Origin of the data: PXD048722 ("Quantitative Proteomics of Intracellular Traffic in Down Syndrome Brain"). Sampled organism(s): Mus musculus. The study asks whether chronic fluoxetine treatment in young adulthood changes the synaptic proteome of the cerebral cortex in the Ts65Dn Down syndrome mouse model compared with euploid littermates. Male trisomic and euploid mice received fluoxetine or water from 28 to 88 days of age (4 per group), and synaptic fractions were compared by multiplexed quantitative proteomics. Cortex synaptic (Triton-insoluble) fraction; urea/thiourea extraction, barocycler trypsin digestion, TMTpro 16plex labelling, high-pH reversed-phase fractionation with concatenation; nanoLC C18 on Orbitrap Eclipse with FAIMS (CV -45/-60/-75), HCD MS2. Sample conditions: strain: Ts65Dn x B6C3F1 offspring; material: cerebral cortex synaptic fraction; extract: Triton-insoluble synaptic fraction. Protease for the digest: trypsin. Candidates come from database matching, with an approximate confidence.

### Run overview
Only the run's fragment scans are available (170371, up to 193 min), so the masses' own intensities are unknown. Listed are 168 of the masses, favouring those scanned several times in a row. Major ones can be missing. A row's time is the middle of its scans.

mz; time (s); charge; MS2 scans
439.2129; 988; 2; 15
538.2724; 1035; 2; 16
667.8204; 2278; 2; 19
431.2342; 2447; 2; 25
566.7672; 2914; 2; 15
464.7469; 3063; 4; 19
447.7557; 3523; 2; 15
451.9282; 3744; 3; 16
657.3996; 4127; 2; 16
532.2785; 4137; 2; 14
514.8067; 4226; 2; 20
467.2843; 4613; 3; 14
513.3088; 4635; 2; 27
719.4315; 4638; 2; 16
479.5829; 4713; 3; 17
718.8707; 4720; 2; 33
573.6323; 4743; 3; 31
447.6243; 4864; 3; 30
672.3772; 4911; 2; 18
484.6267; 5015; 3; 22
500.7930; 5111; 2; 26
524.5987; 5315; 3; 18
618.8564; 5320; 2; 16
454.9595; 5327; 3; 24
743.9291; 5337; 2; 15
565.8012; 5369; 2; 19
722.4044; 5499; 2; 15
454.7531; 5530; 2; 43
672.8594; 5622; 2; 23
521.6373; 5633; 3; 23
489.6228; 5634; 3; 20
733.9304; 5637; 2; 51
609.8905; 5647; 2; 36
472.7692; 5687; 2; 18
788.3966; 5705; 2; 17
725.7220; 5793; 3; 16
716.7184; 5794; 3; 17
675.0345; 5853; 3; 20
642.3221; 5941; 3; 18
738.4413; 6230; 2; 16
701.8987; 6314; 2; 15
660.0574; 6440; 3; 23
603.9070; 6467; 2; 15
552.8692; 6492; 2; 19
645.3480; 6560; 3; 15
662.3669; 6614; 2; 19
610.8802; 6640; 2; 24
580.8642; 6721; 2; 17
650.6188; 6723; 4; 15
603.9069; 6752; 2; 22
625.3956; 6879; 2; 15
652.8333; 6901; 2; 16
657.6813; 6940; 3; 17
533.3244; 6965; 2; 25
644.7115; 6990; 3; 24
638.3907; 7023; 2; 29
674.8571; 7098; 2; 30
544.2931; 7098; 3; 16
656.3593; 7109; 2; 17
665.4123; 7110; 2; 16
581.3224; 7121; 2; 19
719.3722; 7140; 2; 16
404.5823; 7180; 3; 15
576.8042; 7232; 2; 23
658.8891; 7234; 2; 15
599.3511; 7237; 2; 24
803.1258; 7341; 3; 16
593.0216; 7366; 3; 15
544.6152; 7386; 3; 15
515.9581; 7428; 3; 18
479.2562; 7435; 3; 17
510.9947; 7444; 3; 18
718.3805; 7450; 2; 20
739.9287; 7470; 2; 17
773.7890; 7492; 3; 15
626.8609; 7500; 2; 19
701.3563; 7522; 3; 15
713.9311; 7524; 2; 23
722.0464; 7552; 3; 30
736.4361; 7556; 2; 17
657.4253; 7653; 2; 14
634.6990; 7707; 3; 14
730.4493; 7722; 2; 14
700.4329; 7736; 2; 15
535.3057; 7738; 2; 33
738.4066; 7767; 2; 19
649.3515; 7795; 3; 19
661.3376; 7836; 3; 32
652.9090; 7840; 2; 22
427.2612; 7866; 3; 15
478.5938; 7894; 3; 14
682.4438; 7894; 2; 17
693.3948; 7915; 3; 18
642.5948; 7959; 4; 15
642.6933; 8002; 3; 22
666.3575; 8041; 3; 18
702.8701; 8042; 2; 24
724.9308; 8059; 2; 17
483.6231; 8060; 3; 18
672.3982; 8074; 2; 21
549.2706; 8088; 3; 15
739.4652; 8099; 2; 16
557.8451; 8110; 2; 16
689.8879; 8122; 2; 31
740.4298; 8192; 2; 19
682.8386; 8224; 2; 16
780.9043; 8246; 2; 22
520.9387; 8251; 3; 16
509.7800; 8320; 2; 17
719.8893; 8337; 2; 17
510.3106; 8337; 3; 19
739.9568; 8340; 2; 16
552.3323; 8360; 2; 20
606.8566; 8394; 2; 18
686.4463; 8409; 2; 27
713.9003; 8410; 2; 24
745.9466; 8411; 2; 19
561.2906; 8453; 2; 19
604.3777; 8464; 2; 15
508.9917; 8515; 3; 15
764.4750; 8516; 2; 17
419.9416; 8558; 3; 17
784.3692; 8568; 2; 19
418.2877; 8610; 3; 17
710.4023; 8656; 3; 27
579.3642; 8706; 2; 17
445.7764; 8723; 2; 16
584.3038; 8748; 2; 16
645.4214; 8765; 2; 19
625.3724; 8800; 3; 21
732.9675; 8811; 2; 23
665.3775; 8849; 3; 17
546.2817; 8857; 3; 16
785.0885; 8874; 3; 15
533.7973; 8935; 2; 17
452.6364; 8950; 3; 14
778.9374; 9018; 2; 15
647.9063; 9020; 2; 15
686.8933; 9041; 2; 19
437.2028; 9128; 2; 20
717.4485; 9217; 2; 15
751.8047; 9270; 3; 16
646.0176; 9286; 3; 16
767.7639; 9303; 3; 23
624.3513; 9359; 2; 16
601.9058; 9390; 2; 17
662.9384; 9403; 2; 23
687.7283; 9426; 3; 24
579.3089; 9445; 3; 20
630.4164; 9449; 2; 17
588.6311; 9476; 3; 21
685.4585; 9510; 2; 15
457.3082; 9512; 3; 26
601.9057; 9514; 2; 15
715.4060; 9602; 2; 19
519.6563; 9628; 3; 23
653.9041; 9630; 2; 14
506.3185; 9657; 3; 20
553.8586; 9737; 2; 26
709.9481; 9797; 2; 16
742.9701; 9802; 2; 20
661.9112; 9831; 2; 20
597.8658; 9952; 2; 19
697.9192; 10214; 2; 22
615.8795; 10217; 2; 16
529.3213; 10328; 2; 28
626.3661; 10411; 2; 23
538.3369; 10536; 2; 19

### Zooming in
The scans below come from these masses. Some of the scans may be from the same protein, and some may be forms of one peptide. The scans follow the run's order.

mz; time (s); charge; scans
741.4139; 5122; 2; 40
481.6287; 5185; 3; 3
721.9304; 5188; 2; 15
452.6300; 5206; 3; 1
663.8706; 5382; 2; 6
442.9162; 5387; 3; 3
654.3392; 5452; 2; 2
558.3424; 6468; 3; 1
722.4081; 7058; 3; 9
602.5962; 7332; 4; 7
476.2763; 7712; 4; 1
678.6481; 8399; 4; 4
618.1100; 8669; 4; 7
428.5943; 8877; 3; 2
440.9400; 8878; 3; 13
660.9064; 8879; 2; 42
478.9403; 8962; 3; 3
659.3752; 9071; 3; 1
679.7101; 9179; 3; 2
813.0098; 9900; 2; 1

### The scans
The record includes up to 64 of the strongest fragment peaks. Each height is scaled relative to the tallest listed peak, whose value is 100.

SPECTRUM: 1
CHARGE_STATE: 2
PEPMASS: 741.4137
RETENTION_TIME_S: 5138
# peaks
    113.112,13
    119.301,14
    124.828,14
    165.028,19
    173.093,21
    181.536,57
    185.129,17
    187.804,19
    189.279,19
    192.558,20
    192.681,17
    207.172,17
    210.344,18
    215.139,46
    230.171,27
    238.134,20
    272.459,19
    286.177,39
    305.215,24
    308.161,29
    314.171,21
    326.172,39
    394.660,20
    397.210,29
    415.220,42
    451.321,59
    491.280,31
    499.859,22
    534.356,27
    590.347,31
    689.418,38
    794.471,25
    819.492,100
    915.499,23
Fragment matches:
- 451.321: y1 +K(tmtpro)
- 819.492: y4 +RPD
- 491.280: b2 +(tmtpro)-DA
- 305.215: whole tag
Shortlist:
- (tmtpro)-DADGRPDK(tmtpro)	90%
From: Ubiquitin carboxyl-terminal hydrolase 15 (Usp15, Q8R5H1)

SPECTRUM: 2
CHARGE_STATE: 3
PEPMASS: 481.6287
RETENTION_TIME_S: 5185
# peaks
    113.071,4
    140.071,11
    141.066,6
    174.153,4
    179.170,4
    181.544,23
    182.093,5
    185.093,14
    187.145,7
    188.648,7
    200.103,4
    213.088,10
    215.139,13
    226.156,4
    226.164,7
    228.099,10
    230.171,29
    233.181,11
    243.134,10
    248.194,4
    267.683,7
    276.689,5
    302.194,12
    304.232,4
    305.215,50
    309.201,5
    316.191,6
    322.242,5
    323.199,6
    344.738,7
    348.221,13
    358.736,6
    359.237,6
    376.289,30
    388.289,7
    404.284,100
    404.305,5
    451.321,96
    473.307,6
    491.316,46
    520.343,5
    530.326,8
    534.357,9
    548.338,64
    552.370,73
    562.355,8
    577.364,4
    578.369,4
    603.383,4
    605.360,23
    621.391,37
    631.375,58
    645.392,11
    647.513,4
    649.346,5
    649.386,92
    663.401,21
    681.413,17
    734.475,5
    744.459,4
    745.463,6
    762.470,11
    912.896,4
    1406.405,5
Fragment matches:
- 451.321: y1 +K(tmtpro)
- 226.164: y1²⁺
- 552.370: y2 +T
- 276.689: y2²⁺
- 681.413: y3 +E
- 404.284: b1 +(tmtpro)-V
- 491.316: b2 +S
- 548.338: b3 +G
- 649.386: b4 +T
- 762.470: b5 +L
- 534.357: y2-H2O
- 267.683: y2-H2O²⁺
- 663.401: y3-H2O
- 473.307: b2-H2O
- 530.326: b3-H2O
- 631.375: b4-H2O
- 744.459: b5-H2O
- 376.289: a1
- 520.343: a3
- 621.391: a4
- 734.475: a5
- 187.145: internal TL-CO
- 215.139: internal TL
- 243.134: internal LE
- 305.215: whole tag
Shortlist:
- (tmtpro)-VSGTLETK(tmtpro)	99%
From: Non-selective voltage-gated ion channel VDAC2 (Vdac2, Q60930)

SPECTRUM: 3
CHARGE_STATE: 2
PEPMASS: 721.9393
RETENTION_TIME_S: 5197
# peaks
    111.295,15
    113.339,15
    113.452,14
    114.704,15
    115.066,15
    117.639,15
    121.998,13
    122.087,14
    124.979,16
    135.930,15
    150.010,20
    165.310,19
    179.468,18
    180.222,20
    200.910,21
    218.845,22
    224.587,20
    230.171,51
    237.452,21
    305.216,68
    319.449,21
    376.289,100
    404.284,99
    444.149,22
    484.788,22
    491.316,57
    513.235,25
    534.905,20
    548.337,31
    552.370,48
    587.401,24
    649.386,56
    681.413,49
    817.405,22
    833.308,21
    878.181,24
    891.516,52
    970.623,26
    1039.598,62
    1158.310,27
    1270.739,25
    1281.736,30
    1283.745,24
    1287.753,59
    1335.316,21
Same neutral mass as scan 2, in a different charge state and at about the same time. The peaks in common include that scan's b1, b2, b3, b4, y2 and y3.
Fragment matches:
- 552.370: y2 +TK(tmtpro)
- 681.413: y3 +E
- 1039.598: y7
- 404.284: b1 +(tmtpro)-V
- 491.316: b2 +S
- 548.337: b3 +G
- 649.386: b4 +T
- 891.516: b6 +LE
- 376.289: a1
- 305.216: whole tag
Shortlist:
- (tmtpro)-VSGTLETK(tmtpro)	99%
From: Non-selective voltage-gated ion channel VDAC2 (Vdac2, Q60930)

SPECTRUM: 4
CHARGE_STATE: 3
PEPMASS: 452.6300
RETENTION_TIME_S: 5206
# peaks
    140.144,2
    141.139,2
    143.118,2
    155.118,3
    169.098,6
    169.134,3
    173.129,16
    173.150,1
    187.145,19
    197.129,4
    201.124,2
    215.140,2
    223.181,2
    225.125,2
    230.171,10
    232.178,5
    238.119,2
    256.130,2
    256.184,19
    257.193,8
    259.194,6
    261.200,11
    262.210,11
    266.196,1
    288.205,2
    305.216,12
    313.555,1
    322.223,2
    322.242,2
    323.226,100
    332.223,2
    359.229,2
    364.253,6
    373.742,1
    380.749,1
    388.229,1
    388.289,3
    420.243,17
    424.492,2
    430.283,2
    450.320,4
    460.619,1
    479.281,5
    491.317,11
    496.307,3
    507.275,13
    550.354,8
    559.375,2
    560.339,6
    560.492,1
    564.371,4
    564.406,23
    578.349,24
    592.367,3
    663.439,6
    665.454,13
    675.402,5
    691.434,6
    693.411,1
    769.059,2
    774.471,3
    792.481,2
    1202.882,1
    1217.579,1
Fragment matches:
- 564.406: y2 +LK(tmtpro)
- 665.454: y3 +T
- 491.317: b2 +(tmtpro)-VS
- 578.349: b3 +S
- 691.434: b4 +L
- 792.481: b5 +T
- 560.339: b3-H2O
- 774.471: b5-H2O
- 550.354: a3
- 663.439: a4
- 305.216: whole tag
Shortlist:
- (tmtpro)-VSSLTLK(tmtpro)	85%
From: Neural cell adhesion molecule 1 (Ncam1, P13595)

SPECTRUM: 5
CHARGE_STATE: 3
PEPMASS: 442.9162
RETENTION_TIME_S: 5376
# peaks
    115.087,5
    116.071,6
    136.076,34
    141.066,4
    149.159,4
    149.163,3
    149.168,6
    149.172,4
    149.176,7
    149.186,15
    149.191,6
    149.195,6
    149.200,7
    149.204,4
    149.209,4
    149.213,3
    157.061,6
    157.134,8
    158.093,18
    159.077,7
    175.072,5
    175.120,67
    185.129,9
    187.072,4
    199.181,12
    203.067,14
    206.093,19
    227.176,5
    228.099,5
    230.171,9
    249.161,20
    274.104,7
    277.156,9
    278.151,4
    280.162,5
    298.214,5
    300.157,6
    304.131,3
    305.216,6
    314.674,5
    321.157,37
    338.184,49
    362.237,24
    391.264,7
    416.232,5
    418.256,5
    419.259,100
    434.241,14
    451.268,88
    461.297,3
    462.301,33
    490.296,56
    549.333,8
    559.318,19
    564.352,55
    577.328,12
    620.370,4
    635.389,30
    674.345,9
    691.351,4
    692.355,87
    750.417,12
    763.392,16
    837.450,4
Fragment matches:
- 175.120: y1 +R
- 338.184: y2 +Y
- 451.268: y3 +L
- 564.352: y4 +L
- 635.389: y5 +A
- 750.417: y6 +D
- 837.450: y7 +S
- 362.237: b1 +(tmtpro)-G
- 419.259: b2 +G
- 490.296: b3 +A
- 577.328: b4 +S
- 692.355: b5 +D
- 763.392: b6 +A
- 158.093: y1-NH3
- 321.157: y2-NH3
- 434.241: y3-NH3
- 559.318: b4-H2O
- 674.345: b5-H2O
- 391.264: a2
- 462.301: a3
- 549.333: a4
- 141.066: internal AS-H2O
- 157.134: internal AL-CO
- 159.077: internal AS
- 175.072: internal SD-CO
- 185.129: internal AL
- 187.072: internal DA
- 199.181: internal LL-CO
- 203.067: internal SD
- 227.176: internal LL
- 249.161: internal LY-CO
- 274.104: internal ASD
- 277.156: internal LY
- 298.214: internal ALL
- 300.157: internal DAL
- 136.076: Imm-Y
- 305.216: whole tag
Shortlist:
- (tmtpro)-GGASDALLYR	99%
From: Cytochrome c oxidase subunit 7A2, mitochondrial (Cox7a2, P48771)

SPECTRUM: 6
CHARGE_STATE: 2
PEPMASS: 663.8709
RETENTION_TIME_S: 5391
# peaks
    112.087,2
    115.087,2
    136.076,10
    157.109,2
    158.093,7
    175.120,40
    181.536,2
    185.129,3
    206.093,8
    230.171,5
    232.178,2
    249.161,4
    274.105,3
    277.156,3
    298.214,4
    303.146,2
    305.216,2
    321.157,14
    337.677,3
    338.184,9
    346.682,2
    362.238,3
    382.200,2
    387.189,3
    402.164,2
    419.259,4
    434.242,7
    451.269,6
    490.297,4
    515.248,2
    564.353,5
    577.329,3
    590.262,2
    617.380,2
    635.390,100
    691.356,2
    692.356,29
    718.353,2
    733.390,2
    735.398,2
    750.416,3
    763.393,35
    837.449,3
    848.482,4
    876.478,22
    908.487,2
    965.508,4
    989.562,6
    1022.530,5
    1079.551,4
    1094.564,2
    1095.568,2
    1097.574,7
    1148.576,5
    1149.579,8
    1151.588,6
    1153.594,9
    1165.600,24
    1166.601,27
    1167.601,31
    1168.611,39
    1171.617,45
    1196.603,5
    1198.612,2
The same neutral mass as scan 5, at another charge and at about the same time. Recurring here: that scan's b6, y1, y2, y3, y4, y5, y6 and y7.
Fragment matches:
- 175.120: y1 +R
- 338.184: y2 +Y
- 451.269: y3 +L
- 564.353: y4 +L
- 635.390: y5 +A
- 750.416: y6 +D
- 837.449: y7 +S
- 908.487: y8 +A
- 965.508: y9 +G
- 362.238: b1 +(tmtpro)-G
- 419.259: b2 +G
- 490.297: b3 +A
- 577.329: b4 +S
- 692.356: b5 +D
- 763.393: b6 +A
- 876.478: b7 +L
- 989.562: b8 +L
- 157.109: y1-H2O
- 158.093: y1-NH3
- 321.157: y2-NH3
- 434.242: y3-NH3
- 733.390: y6-NH3
- 735.398: a6
- 848.482: a7
- 185.129: internal AL
- 249.161: internal LY-CO
- 274.105: internal ASD
- 277.156: internal LY
- 298.214: internal ALL
- 387.189: internal SDAL
- 112.087: Imm-R-NH3
- 136.076: Imm-Y
- 305.216: whole tag
Shortlist:
- (tmtpro)-GGASDALLYR	99%
From: Cytochrome c oxidase subunit 7A2, mitochondrial (Cox7a2, P48771)

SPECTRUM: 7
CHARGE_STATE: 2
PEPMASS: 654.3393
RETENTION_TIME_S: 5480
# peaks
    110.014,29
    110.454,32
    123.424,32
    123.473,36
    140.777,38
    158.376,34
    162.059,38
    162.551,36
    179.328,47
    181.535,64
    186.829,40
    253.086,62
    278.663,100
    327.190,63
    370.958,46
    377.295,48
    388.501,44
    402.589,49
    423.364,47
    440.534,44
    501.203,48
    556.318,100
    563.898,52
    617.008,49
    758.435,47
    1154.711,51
Fragment matches: no ion series assigned
Shortlist: not identified

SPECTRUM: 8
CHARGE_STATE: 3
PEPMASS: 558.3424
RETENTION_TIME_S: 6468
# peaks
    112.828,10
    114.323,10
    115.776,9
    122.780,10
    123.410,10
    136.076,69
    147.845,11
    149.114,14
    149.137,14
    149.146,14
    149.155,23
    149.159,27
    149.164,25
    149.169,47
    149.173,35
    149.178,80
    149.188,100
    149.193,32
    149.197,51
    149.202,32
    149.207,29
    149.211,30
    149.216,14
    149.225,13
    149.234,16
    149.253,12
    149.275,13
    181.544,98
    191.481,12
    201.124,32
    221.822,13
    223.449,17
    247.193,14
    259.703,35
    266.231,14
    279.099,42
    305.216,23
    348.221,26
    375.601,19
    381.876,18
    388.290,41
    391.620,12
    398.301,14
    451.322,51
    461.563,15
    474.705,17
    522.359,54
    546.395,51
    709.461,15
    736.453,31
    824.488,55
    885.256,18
Fragment matches:
- 451.322: y1 +K(tmtpro)
- 522.359: y2 +A
- 736.453: y4 +DV
- 546.395: b2 +K(tmtpro)L
- 709.461: b3 +Y
- 824.488: b4 +D
- 136.076: Imm-Y
- 305.216: whole tag
Shortlist:
- K(tmtpro)LYDIDVAK(tmtpro)	90%
From: Large ribosomal subunit protein uL23 (Rpl23a, P62751)

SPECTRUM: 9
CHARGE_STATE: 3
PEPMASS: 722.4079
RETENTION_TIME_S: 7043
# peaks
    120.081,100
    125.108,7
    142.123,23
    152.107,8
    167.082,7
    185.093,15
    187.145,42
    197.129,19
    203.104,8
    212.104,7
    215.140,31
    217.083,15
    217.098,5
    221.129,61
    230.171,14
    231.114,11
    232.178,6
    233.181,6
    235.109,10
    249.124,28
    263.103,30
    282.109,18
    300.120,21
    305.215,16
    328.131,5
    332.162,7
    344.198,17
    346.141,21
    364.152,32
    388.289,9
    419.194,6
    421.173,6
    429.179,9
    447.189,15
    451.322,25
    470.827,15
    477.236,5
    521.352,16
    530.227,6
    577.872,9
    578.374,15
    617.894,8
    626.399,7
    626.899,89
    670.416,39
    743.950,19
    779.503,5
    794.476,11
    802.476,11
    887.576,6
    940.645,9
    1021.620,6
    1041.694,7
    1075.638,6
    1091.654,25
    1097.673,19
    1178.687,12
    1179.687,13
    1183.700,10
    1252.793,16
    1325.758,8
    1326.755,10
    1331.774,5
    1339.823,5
Fragment matches:
- 451.322: y1 +K(tmtpro)
- 940.645: y3 +GK(tmtpro)
- 470.827: y3²⁺
- 1041.694: y4 +T
- 521.352: y4²⁺
- 578.374: y5²⁺ +N
- 1252.793: y6 +P
- 626.899: y6²⁺
- 1339.823: y7 +S
- 670.416: y7²⁺
- 743.950: y8²⁺ +F
- 794.476: y9²⁺ +T
- 215.140: b2 +LT
- 477.236: b4 +FD
- 617.894: y6-H2O²⁺
- 197.129: b2-H2O
- 344.198: b3-H2O
- 187.145: a2
- 167.082: internal SP-H2O
- 185.093: internal SP
- 203.104: internal TT
- 212.104: internal PN
- 217.083: internal DT
- 217.098: internal FS-H2O
- 221.129: internal TF-CO
- 231.114: internal TF-H2O
- 235.109: internal FS
- 249.124: internal TF
- 263.103: internal FD
- 332.162: internal FSP
- 346.141: internal TFD-H2O
- 364.152: internal TFD
- 802.476: internal PNTGK(tmtpro)
- 120.081: Imm-F
- 305.215: whole tag
Shortlist:
- LTFDTTFSPNTGK(tmtpro)K(tmtpro)	99%
From: Non-selective voltage-gated ion channel VDAC2 (Vdac2, Q60930)

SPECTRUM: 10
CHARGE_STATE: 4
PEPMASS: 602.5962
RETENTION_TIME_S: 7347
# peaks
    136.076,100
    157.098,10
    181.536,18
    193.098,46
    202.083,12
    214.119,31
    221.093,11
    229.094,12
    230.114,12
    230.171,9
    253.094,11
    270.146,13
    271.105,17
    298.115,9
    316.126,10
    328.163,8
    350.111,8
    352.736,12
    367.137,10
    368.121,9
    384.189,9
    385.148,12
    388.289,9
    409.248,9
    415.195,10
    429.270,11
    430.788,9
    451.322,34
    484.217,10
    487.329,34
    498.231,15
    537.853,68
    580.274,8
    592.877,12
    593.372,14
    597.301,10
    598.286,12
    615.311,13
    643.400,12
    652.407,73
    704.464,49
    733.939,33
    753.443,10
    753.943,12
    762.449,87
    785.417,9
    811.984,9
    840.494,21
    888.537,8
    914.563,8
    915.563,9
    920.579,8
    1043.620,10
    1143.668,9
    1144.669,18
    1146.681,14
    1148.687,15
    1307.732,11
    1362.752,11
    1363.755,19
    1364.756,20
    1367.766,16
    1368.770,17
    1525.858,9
Fragment matches:
- 451.322: y1 +K(tmtpro)
- 704.464: y4 +PGV
- 352.736: y4²⁺
- 430.788: y5²⁺ +R
- 487.329: y6²⁺ +L
- 537.853: y7²⁺ +T
- 652.407: y9²⁺ +TQ
- 733.939: y10²⁺ +Y
- 762.449: y11²⁺ +G
- 811.984: y12²⁺ +V
- 840.494: y13²⁺ +G
- 214.119: b2 +VN
- 328.163: b3 +N
- 415.195: b4 +S
- 615.311: b6 +SL
- 785.417: b8 +IG
- 592.877: y8-H2O²⁺
- 593.372: y8-NH3²⁺
- 643.400: y9-H2O²⁺
- 753.443: y11-H2O²⁺
- 753.943: y11-NH3²⁺
- 484.217: b5-H2O
- 597.301: b6-H2O
- 598.286: b6-NH3
- 157.098: internal GV
- 193.098: internal GY-CO
- 202.083: internal NS
- 221.093: internal GY
- 229.094: internal NN
- 230.114: internal TQ
- 298.115: internal NNS-H2O
- 316.126: internal NNS
- 136.076: Imm-Y
Shortlist:
- VNNSSLIGVGYTQTLRPGVK(tmtpro)	99%
From: Non-selective voltage-gated ion channel VDAC2 (Vdac2, Q60930)

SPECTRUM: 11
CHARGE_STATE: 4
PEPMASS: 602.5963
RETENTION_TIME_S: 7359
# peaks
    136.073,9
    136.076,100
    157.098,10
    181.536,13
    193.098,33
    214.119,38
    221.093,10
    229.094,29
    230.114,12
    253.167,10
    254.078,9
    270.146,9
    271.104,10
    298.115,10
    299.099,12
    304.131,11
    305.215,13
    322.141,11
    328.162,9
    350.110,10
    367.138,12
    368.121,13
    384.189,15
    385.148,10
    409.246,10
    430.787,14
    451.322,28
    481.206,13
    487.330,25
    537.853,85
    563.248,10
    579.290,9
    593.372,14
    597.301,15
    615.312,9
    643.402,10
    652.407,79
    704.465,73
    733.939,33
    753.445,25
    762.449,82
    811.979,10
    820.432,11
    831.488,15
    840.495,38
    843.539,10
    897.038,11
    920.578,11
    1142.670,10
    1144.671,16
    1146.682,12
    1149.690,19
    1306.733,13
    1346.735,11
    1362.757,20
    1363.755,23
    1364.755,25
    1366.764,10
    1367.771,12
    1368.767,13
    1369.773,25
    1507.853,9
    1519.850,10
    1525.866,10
Same precursor as scan 10 and at about the same time. Recurring here: scan 10's y5²⁺, y6²⁺, y7²⁺, y9²⁺, y10²⁺, y11²⁺, y12²⁺ and y13²⁺.
Fragment matches:
- 451.322: y1 +K(tmtpro)
- 704.465: y4 +PGV
- 430.787: y5²⁺ +R
- 487.330: y6²⁺ +L
- 537.853: y7²⁺ +T
- 652.407: y9²⁺ +TQ
- 733.939: y10²⁺ +Y
- 762.449: y11²⁺ +G
- 811.979: y12²⁺ +V
- 840.495: y13²⁺ +G
- 897.038: y14²⁺ +I
- 214.119: b2 +VN
- 328.162: b3 +N
- 615.312: b6 +SSL
- 843.539: y5-NH3
- 593.372: y8-NH3²⁺
- 643.402: y9-H2O²⁺
- 753.445: y11-H2O²⁺
- 831.488: y13-H2O²⁺
- 597.301: b6-H2O
- 157.098: internal GV
- 193.098: internal GY-CO
- 221.093: internal GY
- 229.094: internal NN
- 230.114: internal TQ
- 304.131: internal GYT-H2O
- 322.141: internal GYT
- 136.076: Imm-Y
- 305.215: whole tag
Shortlist:
- VNNSSLIGVGYTQTLRPGVK(tmtpro)	99%
From: Non-selective voltage-gated ion channel VDAC2 (Vdac2, Q60930)

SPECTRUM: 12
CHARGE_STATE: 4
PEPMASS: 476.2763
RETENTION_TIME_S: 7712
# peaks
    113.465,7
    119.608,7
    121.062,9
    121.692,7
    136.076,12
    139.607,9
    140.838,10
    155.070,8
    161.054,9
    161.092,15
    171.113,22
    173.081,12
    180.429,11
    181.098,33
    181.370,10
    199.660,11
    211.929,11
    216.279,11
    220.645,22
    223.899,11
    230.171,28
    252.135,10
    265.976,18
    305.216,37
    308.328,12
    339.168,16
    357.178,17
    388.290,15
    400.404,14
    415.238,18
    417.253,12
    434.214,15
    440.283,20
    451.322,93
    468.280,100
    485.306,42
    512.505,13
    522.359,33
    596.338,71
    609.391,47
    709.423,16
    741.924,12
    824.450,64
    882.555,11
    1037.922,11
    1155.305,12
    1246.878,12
Fragment matches:
- 451.322: y1 +K(tmtpro)
- 522.359: y2 +A
- 609.391: y3 +S
- 468.280: b1 +(tmtpro)-Y
- 596.338: b2 +Q
- 709.423: b3 +L
- 824.450: b4 +D
- 440.283: a1
- 357.178: internal QLD
- 136.076: Imm-Y
- 305.216: whole tag
Shortlist:
- (tmtpro)-YQLDPTASISAK(tmtpro)	99%
From: Non-selective voltage-gated ion channel VDAC2 (Vdac2, Q60930)

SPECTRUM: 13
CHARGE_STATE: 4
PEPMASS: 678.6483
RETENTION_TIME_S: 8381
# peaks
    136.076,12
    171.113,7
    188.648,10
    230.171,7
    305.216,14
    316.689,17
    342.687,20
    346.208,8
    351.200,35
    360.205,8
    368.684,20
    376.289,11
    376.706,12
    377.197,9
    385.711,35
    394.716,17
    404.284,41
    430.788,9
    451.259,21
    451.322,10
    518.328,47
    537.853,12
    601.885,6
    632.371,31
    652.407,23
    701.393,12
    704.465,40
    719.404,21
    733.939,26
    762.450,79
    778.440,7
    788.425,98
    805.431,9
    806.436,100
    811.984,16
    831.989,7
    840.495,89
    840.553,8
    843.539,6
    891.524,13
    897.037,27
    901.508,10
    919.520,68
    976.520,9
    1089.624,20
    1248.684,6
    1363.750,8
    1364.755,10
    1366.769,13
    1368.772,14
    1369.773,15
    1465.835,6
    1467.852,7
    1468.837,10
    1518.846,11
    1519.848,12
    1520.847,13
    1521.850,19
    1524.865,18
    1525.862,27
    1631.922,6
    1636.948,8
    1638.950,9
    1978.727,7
Compared with scan 11, the neutral mass is about 304.21 Da heavier. Shared peaks include scan 11's y5²⁺, y7²⁺, y9²⁺, y10²⁺, y11²⁺, y12²⁺, y13²⁺ and y14²⁺. Shifted by that mass: that scan's b2 to 518.328, b3 to 632.371, b6 to 919.520.
Fragment matches:
- 451.322: y1 +K(tmtpro)
- 704.465: y4 +PGV
- 430.788: y5²⁺ +R
- 537.853: y7²⁺ +TL
- 601.885: y8²⁺ +Q
- 652.407: y9²⁺ +T
- 733.939: y10²⁺ +Y
- 762.450: y11²⁺ +G
- 811.984: y12²⁺ +V
- 840.495: y13²⁺ +G
- 897.037: y14²⁺ +I
- 404.284: b1 +(tmtpro)-V
- 518.328: b2 +N
- 632.371: b3 +N
- 719.404: b4 +S
- 806.436: b5 +S
- 919.520: b6 +L
- 1089.624: b8 +IG
- 843.539: y5-NH3
- 831.989: y13-NH3²⁺
- 701.393: b4-H2O
- 788.425: b5-H2O
- 901.508: b6-H2O
- 376.289: a1
- 778.440: a5
- 891.524: a6
- 171.113: internal IG
- 136.076: Imm-Y
- 305.216: whole tag
Shortlist:
- (tmtpro)-VNNSSLIGVGYTQTLRPGVK(tmtpro)	99%
From: Non-selective voltage-gated ion channel VDAC2 (Vdac2, Q60930)

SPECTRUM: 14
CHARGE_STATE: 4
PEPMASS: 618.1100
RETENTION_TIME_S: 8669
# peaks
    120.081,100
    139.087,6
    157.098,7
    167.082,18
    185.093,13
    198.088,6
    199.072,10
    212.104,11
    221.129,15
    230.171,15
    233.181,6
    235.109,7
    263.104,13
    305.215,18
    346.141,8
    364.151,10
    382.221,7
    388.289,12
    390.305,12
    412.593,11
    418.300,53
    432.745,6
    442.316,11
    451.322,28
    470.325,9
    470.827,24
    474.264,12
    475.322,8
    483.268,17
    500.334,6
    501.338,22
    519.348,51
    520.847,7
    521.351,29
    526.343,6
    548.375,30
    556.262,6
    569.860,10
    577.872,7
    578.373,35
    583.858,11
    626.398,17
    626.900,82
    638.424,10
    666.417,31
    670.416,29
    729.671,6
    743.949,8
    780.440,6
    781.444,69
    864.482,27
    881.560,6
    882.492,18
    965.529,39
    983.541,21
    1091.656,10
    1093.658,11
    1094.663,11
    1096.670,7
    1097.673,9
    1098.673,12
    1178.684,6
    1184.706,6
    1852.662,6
Against scan 9, the neutral mass is about 304.21 Da heavier. Shared peaks include scan 9's y1, y3²⁺, y4²⁺, y5²⁺, y6²⁺, y7²⁺ and y8²⁺. Moved by the same mass: that scan's b2 to 519.348, b4 to 781.444.
Fragment matches:
- 451.322: y1 +K(tmtpro)
- 442.316: y2²⁺ +K(tmtpro)
- 470.827: y3²⁺ +G
- 521.351: y4²⁺ +T
- 578.373: y5²⁺ +N
- 626.900: y6²⁺ +P
- 670.416: y7²⁺ +S
- 743.949: y8²⁺ +F
- 418.300: b1 +(tmtpro)-L
- 519.348: b2 +T
- 666.417: b3 +F
- 781.444: b4 +D
- 882.492: b5 +T
- 983.541: b6 +T
- 569.860: y5-NH3²⁺
- 501.338: b2-H2O
- 864.482: b5-H2O
- 965.529: b6-H2O
- 390.305: a1
- 638.424: a3
- 157.098: internal SP-CO
- 167.082: internal SP-H2O
- 185.093: internal SP
- 212.104: internal PN
- 235.109: internal FS
- 263.104: internal FD
- 346.141: internal TFD-H2O
- 364.151: internal TFD
- 120.081: Imm-F
- 305.215: whole tag
Shortlist:
- (tmtpro)-LTFDTTFSPNTGK(tmtpro)K(tmtpro)	99%
From: Non-selective voltage-gated ion channel VDAC2 (Vdac2, Q60930)

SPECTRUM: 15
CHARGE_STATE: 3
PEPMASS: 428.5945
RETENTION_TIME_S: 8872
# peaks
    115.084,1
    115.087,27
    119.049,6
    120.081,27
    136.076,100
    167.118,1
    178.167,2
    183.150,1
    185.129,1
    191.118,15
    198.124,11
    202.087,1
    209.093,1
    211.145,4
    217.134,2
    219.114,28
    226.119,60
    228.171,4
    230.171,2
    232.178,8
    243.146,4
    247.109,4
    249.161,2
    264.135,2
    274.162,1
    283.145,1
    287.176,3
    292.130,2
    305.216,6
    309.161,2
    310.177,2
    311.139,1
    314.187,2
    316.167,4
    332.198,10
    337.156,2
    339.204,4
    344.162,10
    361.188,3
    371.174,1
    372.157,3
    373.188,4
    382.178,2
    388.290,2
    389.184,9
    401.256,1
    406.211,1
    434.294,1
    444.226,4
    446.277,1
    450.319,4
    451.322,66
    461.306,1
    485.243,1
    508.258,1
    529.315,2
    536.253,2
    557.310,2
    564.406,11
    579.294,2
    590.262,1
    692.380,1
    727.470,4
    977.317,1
Fragment matches:
- 451.322: y1 +K(tmtpro)
- 564.406: y2 +L
- 727.470: y3 +Y
- 219.114: b2 +FA
- 332.198: b3 +L
- 557.310: b5 +PQ
- 434.294: y1-NH3
- 314.187: b3-H2O
- 191.118: a2
- 529.315: a5
- 183.150: internal LP-CO
- 185.129: internal AL
- 198.124: internal PQ-CO
- 211.145: internal LP
- 226.119: internal PQ
- 264.135: internal QY-CO
- 292.130: internal QY
- 339.204: internal LPQ
- 389.184: internal PQY
- 120.081: Imm-F
- 136.076: Imm-Y
- 305.216: whole tag
Shortlist:
- FALPQYLK(tmtpro)	98%
From: Alpha-S2-casein (CSN1S2, P02663, Bos taurus), a common contaminant

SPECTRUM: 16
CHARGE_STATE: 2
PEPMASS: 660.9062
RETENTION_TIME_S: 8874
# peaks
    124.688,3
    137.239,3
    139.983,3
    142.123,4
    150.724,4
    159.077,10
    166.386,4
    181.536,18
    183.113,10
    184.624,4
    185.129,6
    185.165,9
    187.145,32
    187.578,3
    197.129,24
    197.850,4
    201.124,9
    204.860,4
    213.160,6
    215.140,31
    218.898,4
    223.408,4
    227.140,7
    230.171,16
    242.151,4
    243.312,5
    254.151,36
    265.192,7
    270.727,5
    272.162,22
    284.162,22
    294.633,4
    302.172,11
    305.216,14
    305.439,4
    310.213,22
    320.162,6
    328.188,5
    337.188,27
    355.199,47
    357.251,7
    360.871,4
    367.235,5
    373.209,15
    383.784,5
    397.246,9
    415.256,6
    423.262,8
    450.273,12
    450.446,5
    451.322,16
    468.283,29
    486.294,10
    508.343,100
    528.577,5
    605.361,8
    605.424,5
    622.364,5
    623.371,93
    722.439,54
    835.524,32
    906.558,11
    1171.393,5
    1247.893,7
Fragment matches:
- 451.322: y1 +K(tmtpro)
- 508.343: y2 +G
- 623.371: y3 +D
- 722.439: y4 +V
- 835.524: y5 +L
- 906.558: y6 +A
- 215.140: b2 +LT
- 415.256: b4 +LS
- 486.294: b5 +A
- 605.361: y3-H2O
- 197.129: b2-H2O
- 310.213: b3-H2O
- 397.246: b4-H2O
- 468.283: b5-H2O
- 187.145: a2
- 159.077: internal SA
- 183.113: internal LS-H2O
- 185.129: internal AL
- 185.165: internal LV-CO
- 201.124: internal LS
- 213.160: internal LV
- 254.151: internal LSA-H2O
- 272.162: internal LSA
- 284.162: internal TLS-H2O
- 302.172: internal TLS
- 328.188: internal LVD
- 373.209: internal TLSA
- 305.216: whole tag
Shortlist:
- LTLSALVDGK(tmtpro)	99%
From: Non-selective voltage-gated ion channel VDAC2 (Vdac2, Q60930)

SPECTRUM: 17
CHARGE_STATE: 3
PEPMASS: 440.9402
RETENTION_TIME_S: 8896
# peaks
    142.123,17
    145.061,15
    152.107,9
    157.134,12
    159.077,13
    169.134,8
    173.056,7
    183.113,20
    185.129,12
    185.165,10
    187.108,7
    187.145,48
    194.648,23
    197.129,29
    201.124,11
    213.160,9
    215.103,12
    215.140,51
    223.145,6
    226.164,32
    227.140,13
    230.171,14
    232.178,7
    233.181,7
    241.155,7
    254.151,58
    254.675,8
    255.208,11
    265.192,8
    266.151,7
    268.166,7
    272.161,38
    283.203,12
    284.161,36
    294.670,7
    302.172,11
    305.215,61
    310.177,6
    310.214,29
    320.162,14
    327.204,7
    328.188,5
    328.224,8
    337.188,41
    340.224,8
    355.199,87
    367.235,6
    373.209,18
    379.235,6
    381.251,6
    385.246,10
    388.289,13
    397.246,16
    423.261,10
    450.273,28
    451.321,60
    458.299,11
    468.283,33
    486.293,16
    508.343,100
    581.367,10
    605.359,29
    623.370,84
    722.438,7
The same neutral mass as scan 16, at another charge and at about the same time. Recurring here: scan 16's b2, b5, y1, y2, y3 and y4.
Fragment matches:
- 451.321: y1 +K(tmtpro)
- 226.164: y1²⁺
- 508.343: y2 +G
- 254.675: y2²⁺
- 623.370: y3 +D
- 722.438: y4 +V
- 215.140: b2 +LT
- 328.224: b3 +L
- 486.293: b5 +SA
- 605.359: y3-H2O
- 197.129: b2-H2O
- 310.214: b3-H2O
- 397.246: b4-H2O
- 468.283: b5-H2O
- 581.367: b6-H2O
- 187.145: a2
- 458.299: a5
- 145.061: internal DG-CO
- 157.134: internal AL-CO
- 159.077: internal SA
- 173.056: internal DG
- 183.113: internal LS-H2O
- 185.129: internal AL
- 185.165: internal LV-CO
- 187.108: internal VD-CO
- 201.124: internal LS
- 213.160: internal LV
- 215.103: internal VD
- 254.151: internal LSA-H2O
- 272.161: internal LSA
- 284.161: internal TLS-H2O
- 302.172: internal TLS
- 328.188: internal LVD
- 373.209: internal TLSA
- 385.246: internal LSAL
- 305.215: whole tag
Shortlist:
- LTLSALVDGK(tmtpro)	99%
From: Non-selective voltage-gated ion channel VDAC2 (Vdac2, Q60930)

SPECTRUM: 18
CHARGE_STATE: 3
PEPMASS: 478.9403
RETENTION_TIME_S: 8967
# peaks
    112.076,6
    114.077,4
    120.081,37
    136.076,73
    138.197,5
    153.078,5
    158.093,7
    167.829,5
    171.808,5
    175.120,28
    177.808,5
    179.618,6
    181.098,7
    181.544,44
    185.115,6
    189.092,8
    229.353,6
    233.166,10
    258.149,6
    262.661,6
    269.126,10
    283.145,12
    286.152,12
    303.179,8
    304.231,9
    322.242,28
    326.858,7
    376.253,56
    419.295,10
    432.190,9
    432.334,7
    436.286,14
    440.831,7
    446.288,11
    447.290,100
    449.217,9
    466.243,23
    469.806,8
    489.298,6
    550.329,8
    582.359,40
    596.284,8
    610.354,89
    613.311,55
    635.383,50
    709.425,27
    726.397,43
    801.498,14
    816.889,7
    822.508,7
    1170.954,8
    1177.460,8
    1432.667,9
Fragment matches:
- 175.120: y1 +R
- 303.179: y2 +Q
- 466.243: y3 +Y
- 613.311: y4 +F
- 726.397: y5 +L
- 376.253: b1 +(tmtpro)-A
- 447.290: b2 +A
- 610.354: b3 +Y
- 709.425: b4 +V
- 822.508: b5 +L
- 158.093: y1-NH3
- 286.152: y2-NH3
- 449.217: y3-NH3
- 596.284: y4-NH3
- 419.295: a2
- 582.359: a3
- 120.081: Imm-F
- 136.076: Imm-Y
Shortlist:
- (tmtpro)-AAYVLFYQR	99%
From: Ubiquitin carboxyl-terminal hydrolase 15 (Usp15, Q8R5H1) (or a close relative)

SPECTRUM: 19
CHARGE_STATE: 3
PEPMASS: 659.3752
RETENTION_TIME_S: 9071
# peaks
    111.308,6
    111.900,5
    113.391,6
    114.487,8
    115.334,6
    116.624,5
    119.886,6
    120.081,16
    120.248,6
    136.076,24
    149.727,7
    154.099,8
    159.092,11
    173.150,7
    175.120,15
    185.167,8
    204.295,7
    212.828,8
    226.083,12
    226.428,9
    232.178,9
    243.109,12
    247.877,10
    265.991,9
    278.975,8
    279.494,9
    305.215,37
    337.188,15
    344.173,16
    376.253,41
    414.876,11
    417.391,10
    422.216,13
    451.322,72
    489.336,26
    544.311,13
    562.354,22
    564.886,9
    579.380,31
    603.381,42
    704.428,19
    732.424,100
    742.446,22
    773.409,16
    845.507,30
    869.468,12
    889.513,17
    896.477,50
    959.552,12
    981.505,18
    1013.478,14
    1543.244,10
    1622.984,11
Fragment matches:
- 451.322: y1 +K(tmtpro)
- 579.380: y2 +Q
- 742.446: y3 +Y
- 889.513: y4 +F
- 376.253: b1 +(tmtpro)-A
- 489.336: b2 +L
- 603.381: b3 +N
- 732.424: b4 +E
- 845.507: b5 +I
- 959.552: b6 +N
- 562.354: y2-NH3
- 704.428: a4
- 243.109: internal NQ
- 120.081: Imm-F
- 136.076: Imm-Y
- 305.215: whole tag
Shortlist:
- (tmtpro)-ALNEINQFYQK(tmtpro)	99%
From: Alpha-S2-casein (CSN1S2, P02663, Bos taurus), a common contaminant

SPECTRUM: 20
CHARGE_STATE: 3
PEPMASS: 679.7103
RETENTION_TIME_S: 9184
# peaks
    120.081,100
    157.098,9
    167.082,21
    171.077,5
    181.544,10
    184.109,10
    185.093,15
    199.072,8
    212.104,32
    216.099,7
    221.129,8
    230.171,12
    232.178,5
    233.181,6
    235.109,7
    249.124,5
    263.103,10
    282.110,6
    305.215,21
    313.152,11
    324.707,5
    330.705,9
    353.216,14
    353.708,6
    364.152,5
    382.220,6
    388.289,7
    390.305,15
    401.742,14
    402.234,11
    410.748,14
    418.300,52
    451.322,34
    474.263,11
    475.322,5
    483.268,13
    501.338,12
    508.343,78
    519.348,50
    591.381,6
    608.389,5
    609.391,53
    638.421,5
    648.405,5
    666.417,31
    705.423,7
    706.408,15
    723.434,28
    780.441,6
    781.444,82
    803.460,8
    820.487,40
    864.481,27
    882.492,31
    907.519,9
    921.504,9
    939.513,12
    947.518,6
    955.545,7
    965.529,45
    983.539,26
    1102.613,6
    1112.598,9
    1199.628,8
Against scan 14, the neutral mass is about 432.30 Da lighter. Shared peaks include that scan's b1, b2, b3, b4, b5, b6 and y1. Moved by the same mass, divided by the ion's charge: that scan's y6²⁺ to 410.748 (y5²⁺ here).
Fragment matches:
- 451.322: y1 +K(tmtpro)
- 508.343: y2 +G
- 609.391: y3 +T
- 723.434: y4 +N
- 820.487: y5 +P
- 410.748: y5²⁺
- 907.519: y6 +S
- 418.300: b1 +(tmtpro)-L
- 519.348: b2 +T
- 666.417: b3 +F
- 781.444: b4 +D
- 882.492: b5 +T
- 983.539: b6 +T
- 591.381: y3-H2O
- 705.423: y4-H2O
- 706.408: y4-NH3
- 353.216: y4-H2O²⁺
- 353.708: y4-NH3²⁺
- 803.460: y5-NH3
- 401.742: y5-H2O²⁺
- 402.234: y5-NH3²⁺
- 501.338: b2-H2O
- 648.405: b3-H2O
- 864.481: b5-H2O
- 965.529: b6-H2O
- 1112.598: b7-H2O
- 1199.628: b8-H2O
- 390.305: a1
- 638.421: a3
- 955.545: a6
- 157.098: internal SP-CO
- 167.082: internal SP-H2O
- 184.109: internal PN-CO
- 185.093: internal SP
- 212.104: internal PN
- 216.099: internal NT
- 221.129: internal TF-CO
- 235.109: internal FS
- 249.124: internal TF
- 263.103: internal FD
- 313.152: internal PNT
- 364.152: internal TFD
- 120.081: Imm-F
- 305.215: whole tag
Shortlist:
- (tmtpro)-LTFDTTFSPNTGK(tmtpro)	99%
From: Non-selective voltage-gated ion channel VDAC2 (Vdac2, Q60930)

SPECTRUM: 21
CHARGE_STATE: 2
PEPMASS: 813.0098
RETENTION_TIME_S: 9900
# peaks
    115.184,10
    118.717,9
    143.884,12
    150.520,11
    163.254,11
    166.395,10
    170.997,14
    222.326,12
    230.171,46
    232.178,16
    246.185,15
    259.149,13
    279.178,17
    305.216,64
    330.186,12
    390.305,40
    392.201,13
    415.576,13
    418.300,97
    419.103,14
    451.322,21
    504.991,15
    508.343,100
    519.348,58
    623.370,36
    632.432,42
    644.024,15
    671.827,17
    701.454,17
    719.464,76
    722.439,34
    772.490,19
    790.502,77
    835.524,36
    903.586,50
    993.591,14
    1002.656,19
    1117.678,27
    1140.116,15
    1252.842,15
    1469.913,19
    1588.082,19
Compared with scan 17, this peptide measures about 304.21 Da heavier. The peaks in common include that scan's y1, y2, y3 and y4. Moved by the same mass: scan 17's b2 to 519.348, b3 to 632.432, b5 to 790.502.
Fragment matches:
- 451.322: y1 +K(tmtpro)
- 508.343: y2 +G
- 623.370: y3 +D
- 722.439: y4 +V
- 835.524: y5 +L
- 993.591: y7 +SA
- 418.300: b1 +(tmtpro)-L
- 519.348: b2 +T
- 632.432: b3 +L
- 719.464: b4 +S
- 790.502: b5 +A
- 903.586: b6 +L
- 1002.656: b7 +V
- 1117.678: b8 +D
- 701.454: b4-H2O
- 772.490: b5-H2O
- 390.305: a1
- 305.216: whole tag
Shortlist:
- (tmtpro)-LTLSALVDGK(tmtpro)	99%
From: Non-selective voltage-gated ion channel VDAC2 (Vdac2, Q60930)

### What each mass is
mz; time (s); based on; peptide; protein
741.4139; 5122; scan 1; (tmtpro)-DADGRPDK(tmtpro); Usp15
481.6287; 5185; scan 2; (tmtpro)-VSGTLETK(tmtpro); Vdac2
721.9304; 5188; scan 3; (tmtpro)-VSGTLETK(tmtpro); Vdac2
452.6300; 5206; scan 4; (tmtpro)-VSSLTLK(tmtpro); Ncam1
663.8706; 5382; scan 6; (tmtpro)-GGASDALLYR; Cox7a2
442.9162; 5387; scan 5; (tmtpro)-GGASDALLYR; Cox7a2
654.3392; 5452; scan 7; unlabelled; -
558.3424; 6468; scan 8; K(tmtpro)LYDIDVAK(tmtpro); Rpl23a
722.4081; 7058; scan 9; LTFDTTFSPNTGK(tmtpro)K(tmtpro); Vdac2
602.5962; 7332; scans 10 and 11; VNNSSLIGVGYTQTLRPGVK(tmtpro); Vdac2
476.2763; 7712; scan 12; (tmtpro)-YQLDPTASISAK(tmtpro); Vdac2
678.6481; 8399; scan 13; (tmtpro)-VNNSSLIGVGYTQTLRPGVK(tmtpro); Vdac2
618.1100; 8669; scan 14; (tmtpro)-LTFDTTFSPNTGK(tmtpro)K(tmtpro); Vdac2
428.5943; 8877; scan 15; FALPQYLK(tmtpro); CSN1S2 of Bos taurus, a contaminant
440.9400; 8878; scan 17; LTLSALVDGK(tmtpro); Vdac2
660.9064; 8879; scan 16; LTLSALVDGK(tmtpro); Vdac2
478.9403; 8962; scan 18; (tmtpro)-AAYVLFYQR; Usp15 (or a close relative)
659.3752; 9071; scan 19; (tmtpro)-ALNEINQFYQK(tmtpro); CSN1S2 of Bos taurus, a contaminant
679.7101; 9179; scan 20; (tmtpro)-LTFDTTFSPNTGK(tmtpro); Vdac2
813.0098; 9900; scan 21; (tmtpro)-LTLSALVDGK(tmtpro); Vdac2

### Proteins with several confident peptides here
- Scans 1 and 18: 2 peptides of Ubiquitin carboxyl-terminal hydrolase 15 (Usp15, Q8R5H1). These scans cover residues 409-416 and 924-932 of its 981 residues. 1 of the peptides could also come from a close relative.
- Scans 2, 3, 9, 10, 11, 12, 13, 14, 16, 17, 20 and 21: 6 peptides of Non-selective voltage-gated ion channel VDAC2 (Vdac2, Q60930). These scans cover residues 66-73, 109-122 and 237-278 of its 295 residues.
- Scans 15 and 19: 2 peptides of Alpha-S2-casein (CSN1S2, P02663, Bos taurus), a common contaminant. These scans cover residues 96-106 and 189-196 of its 222 residues.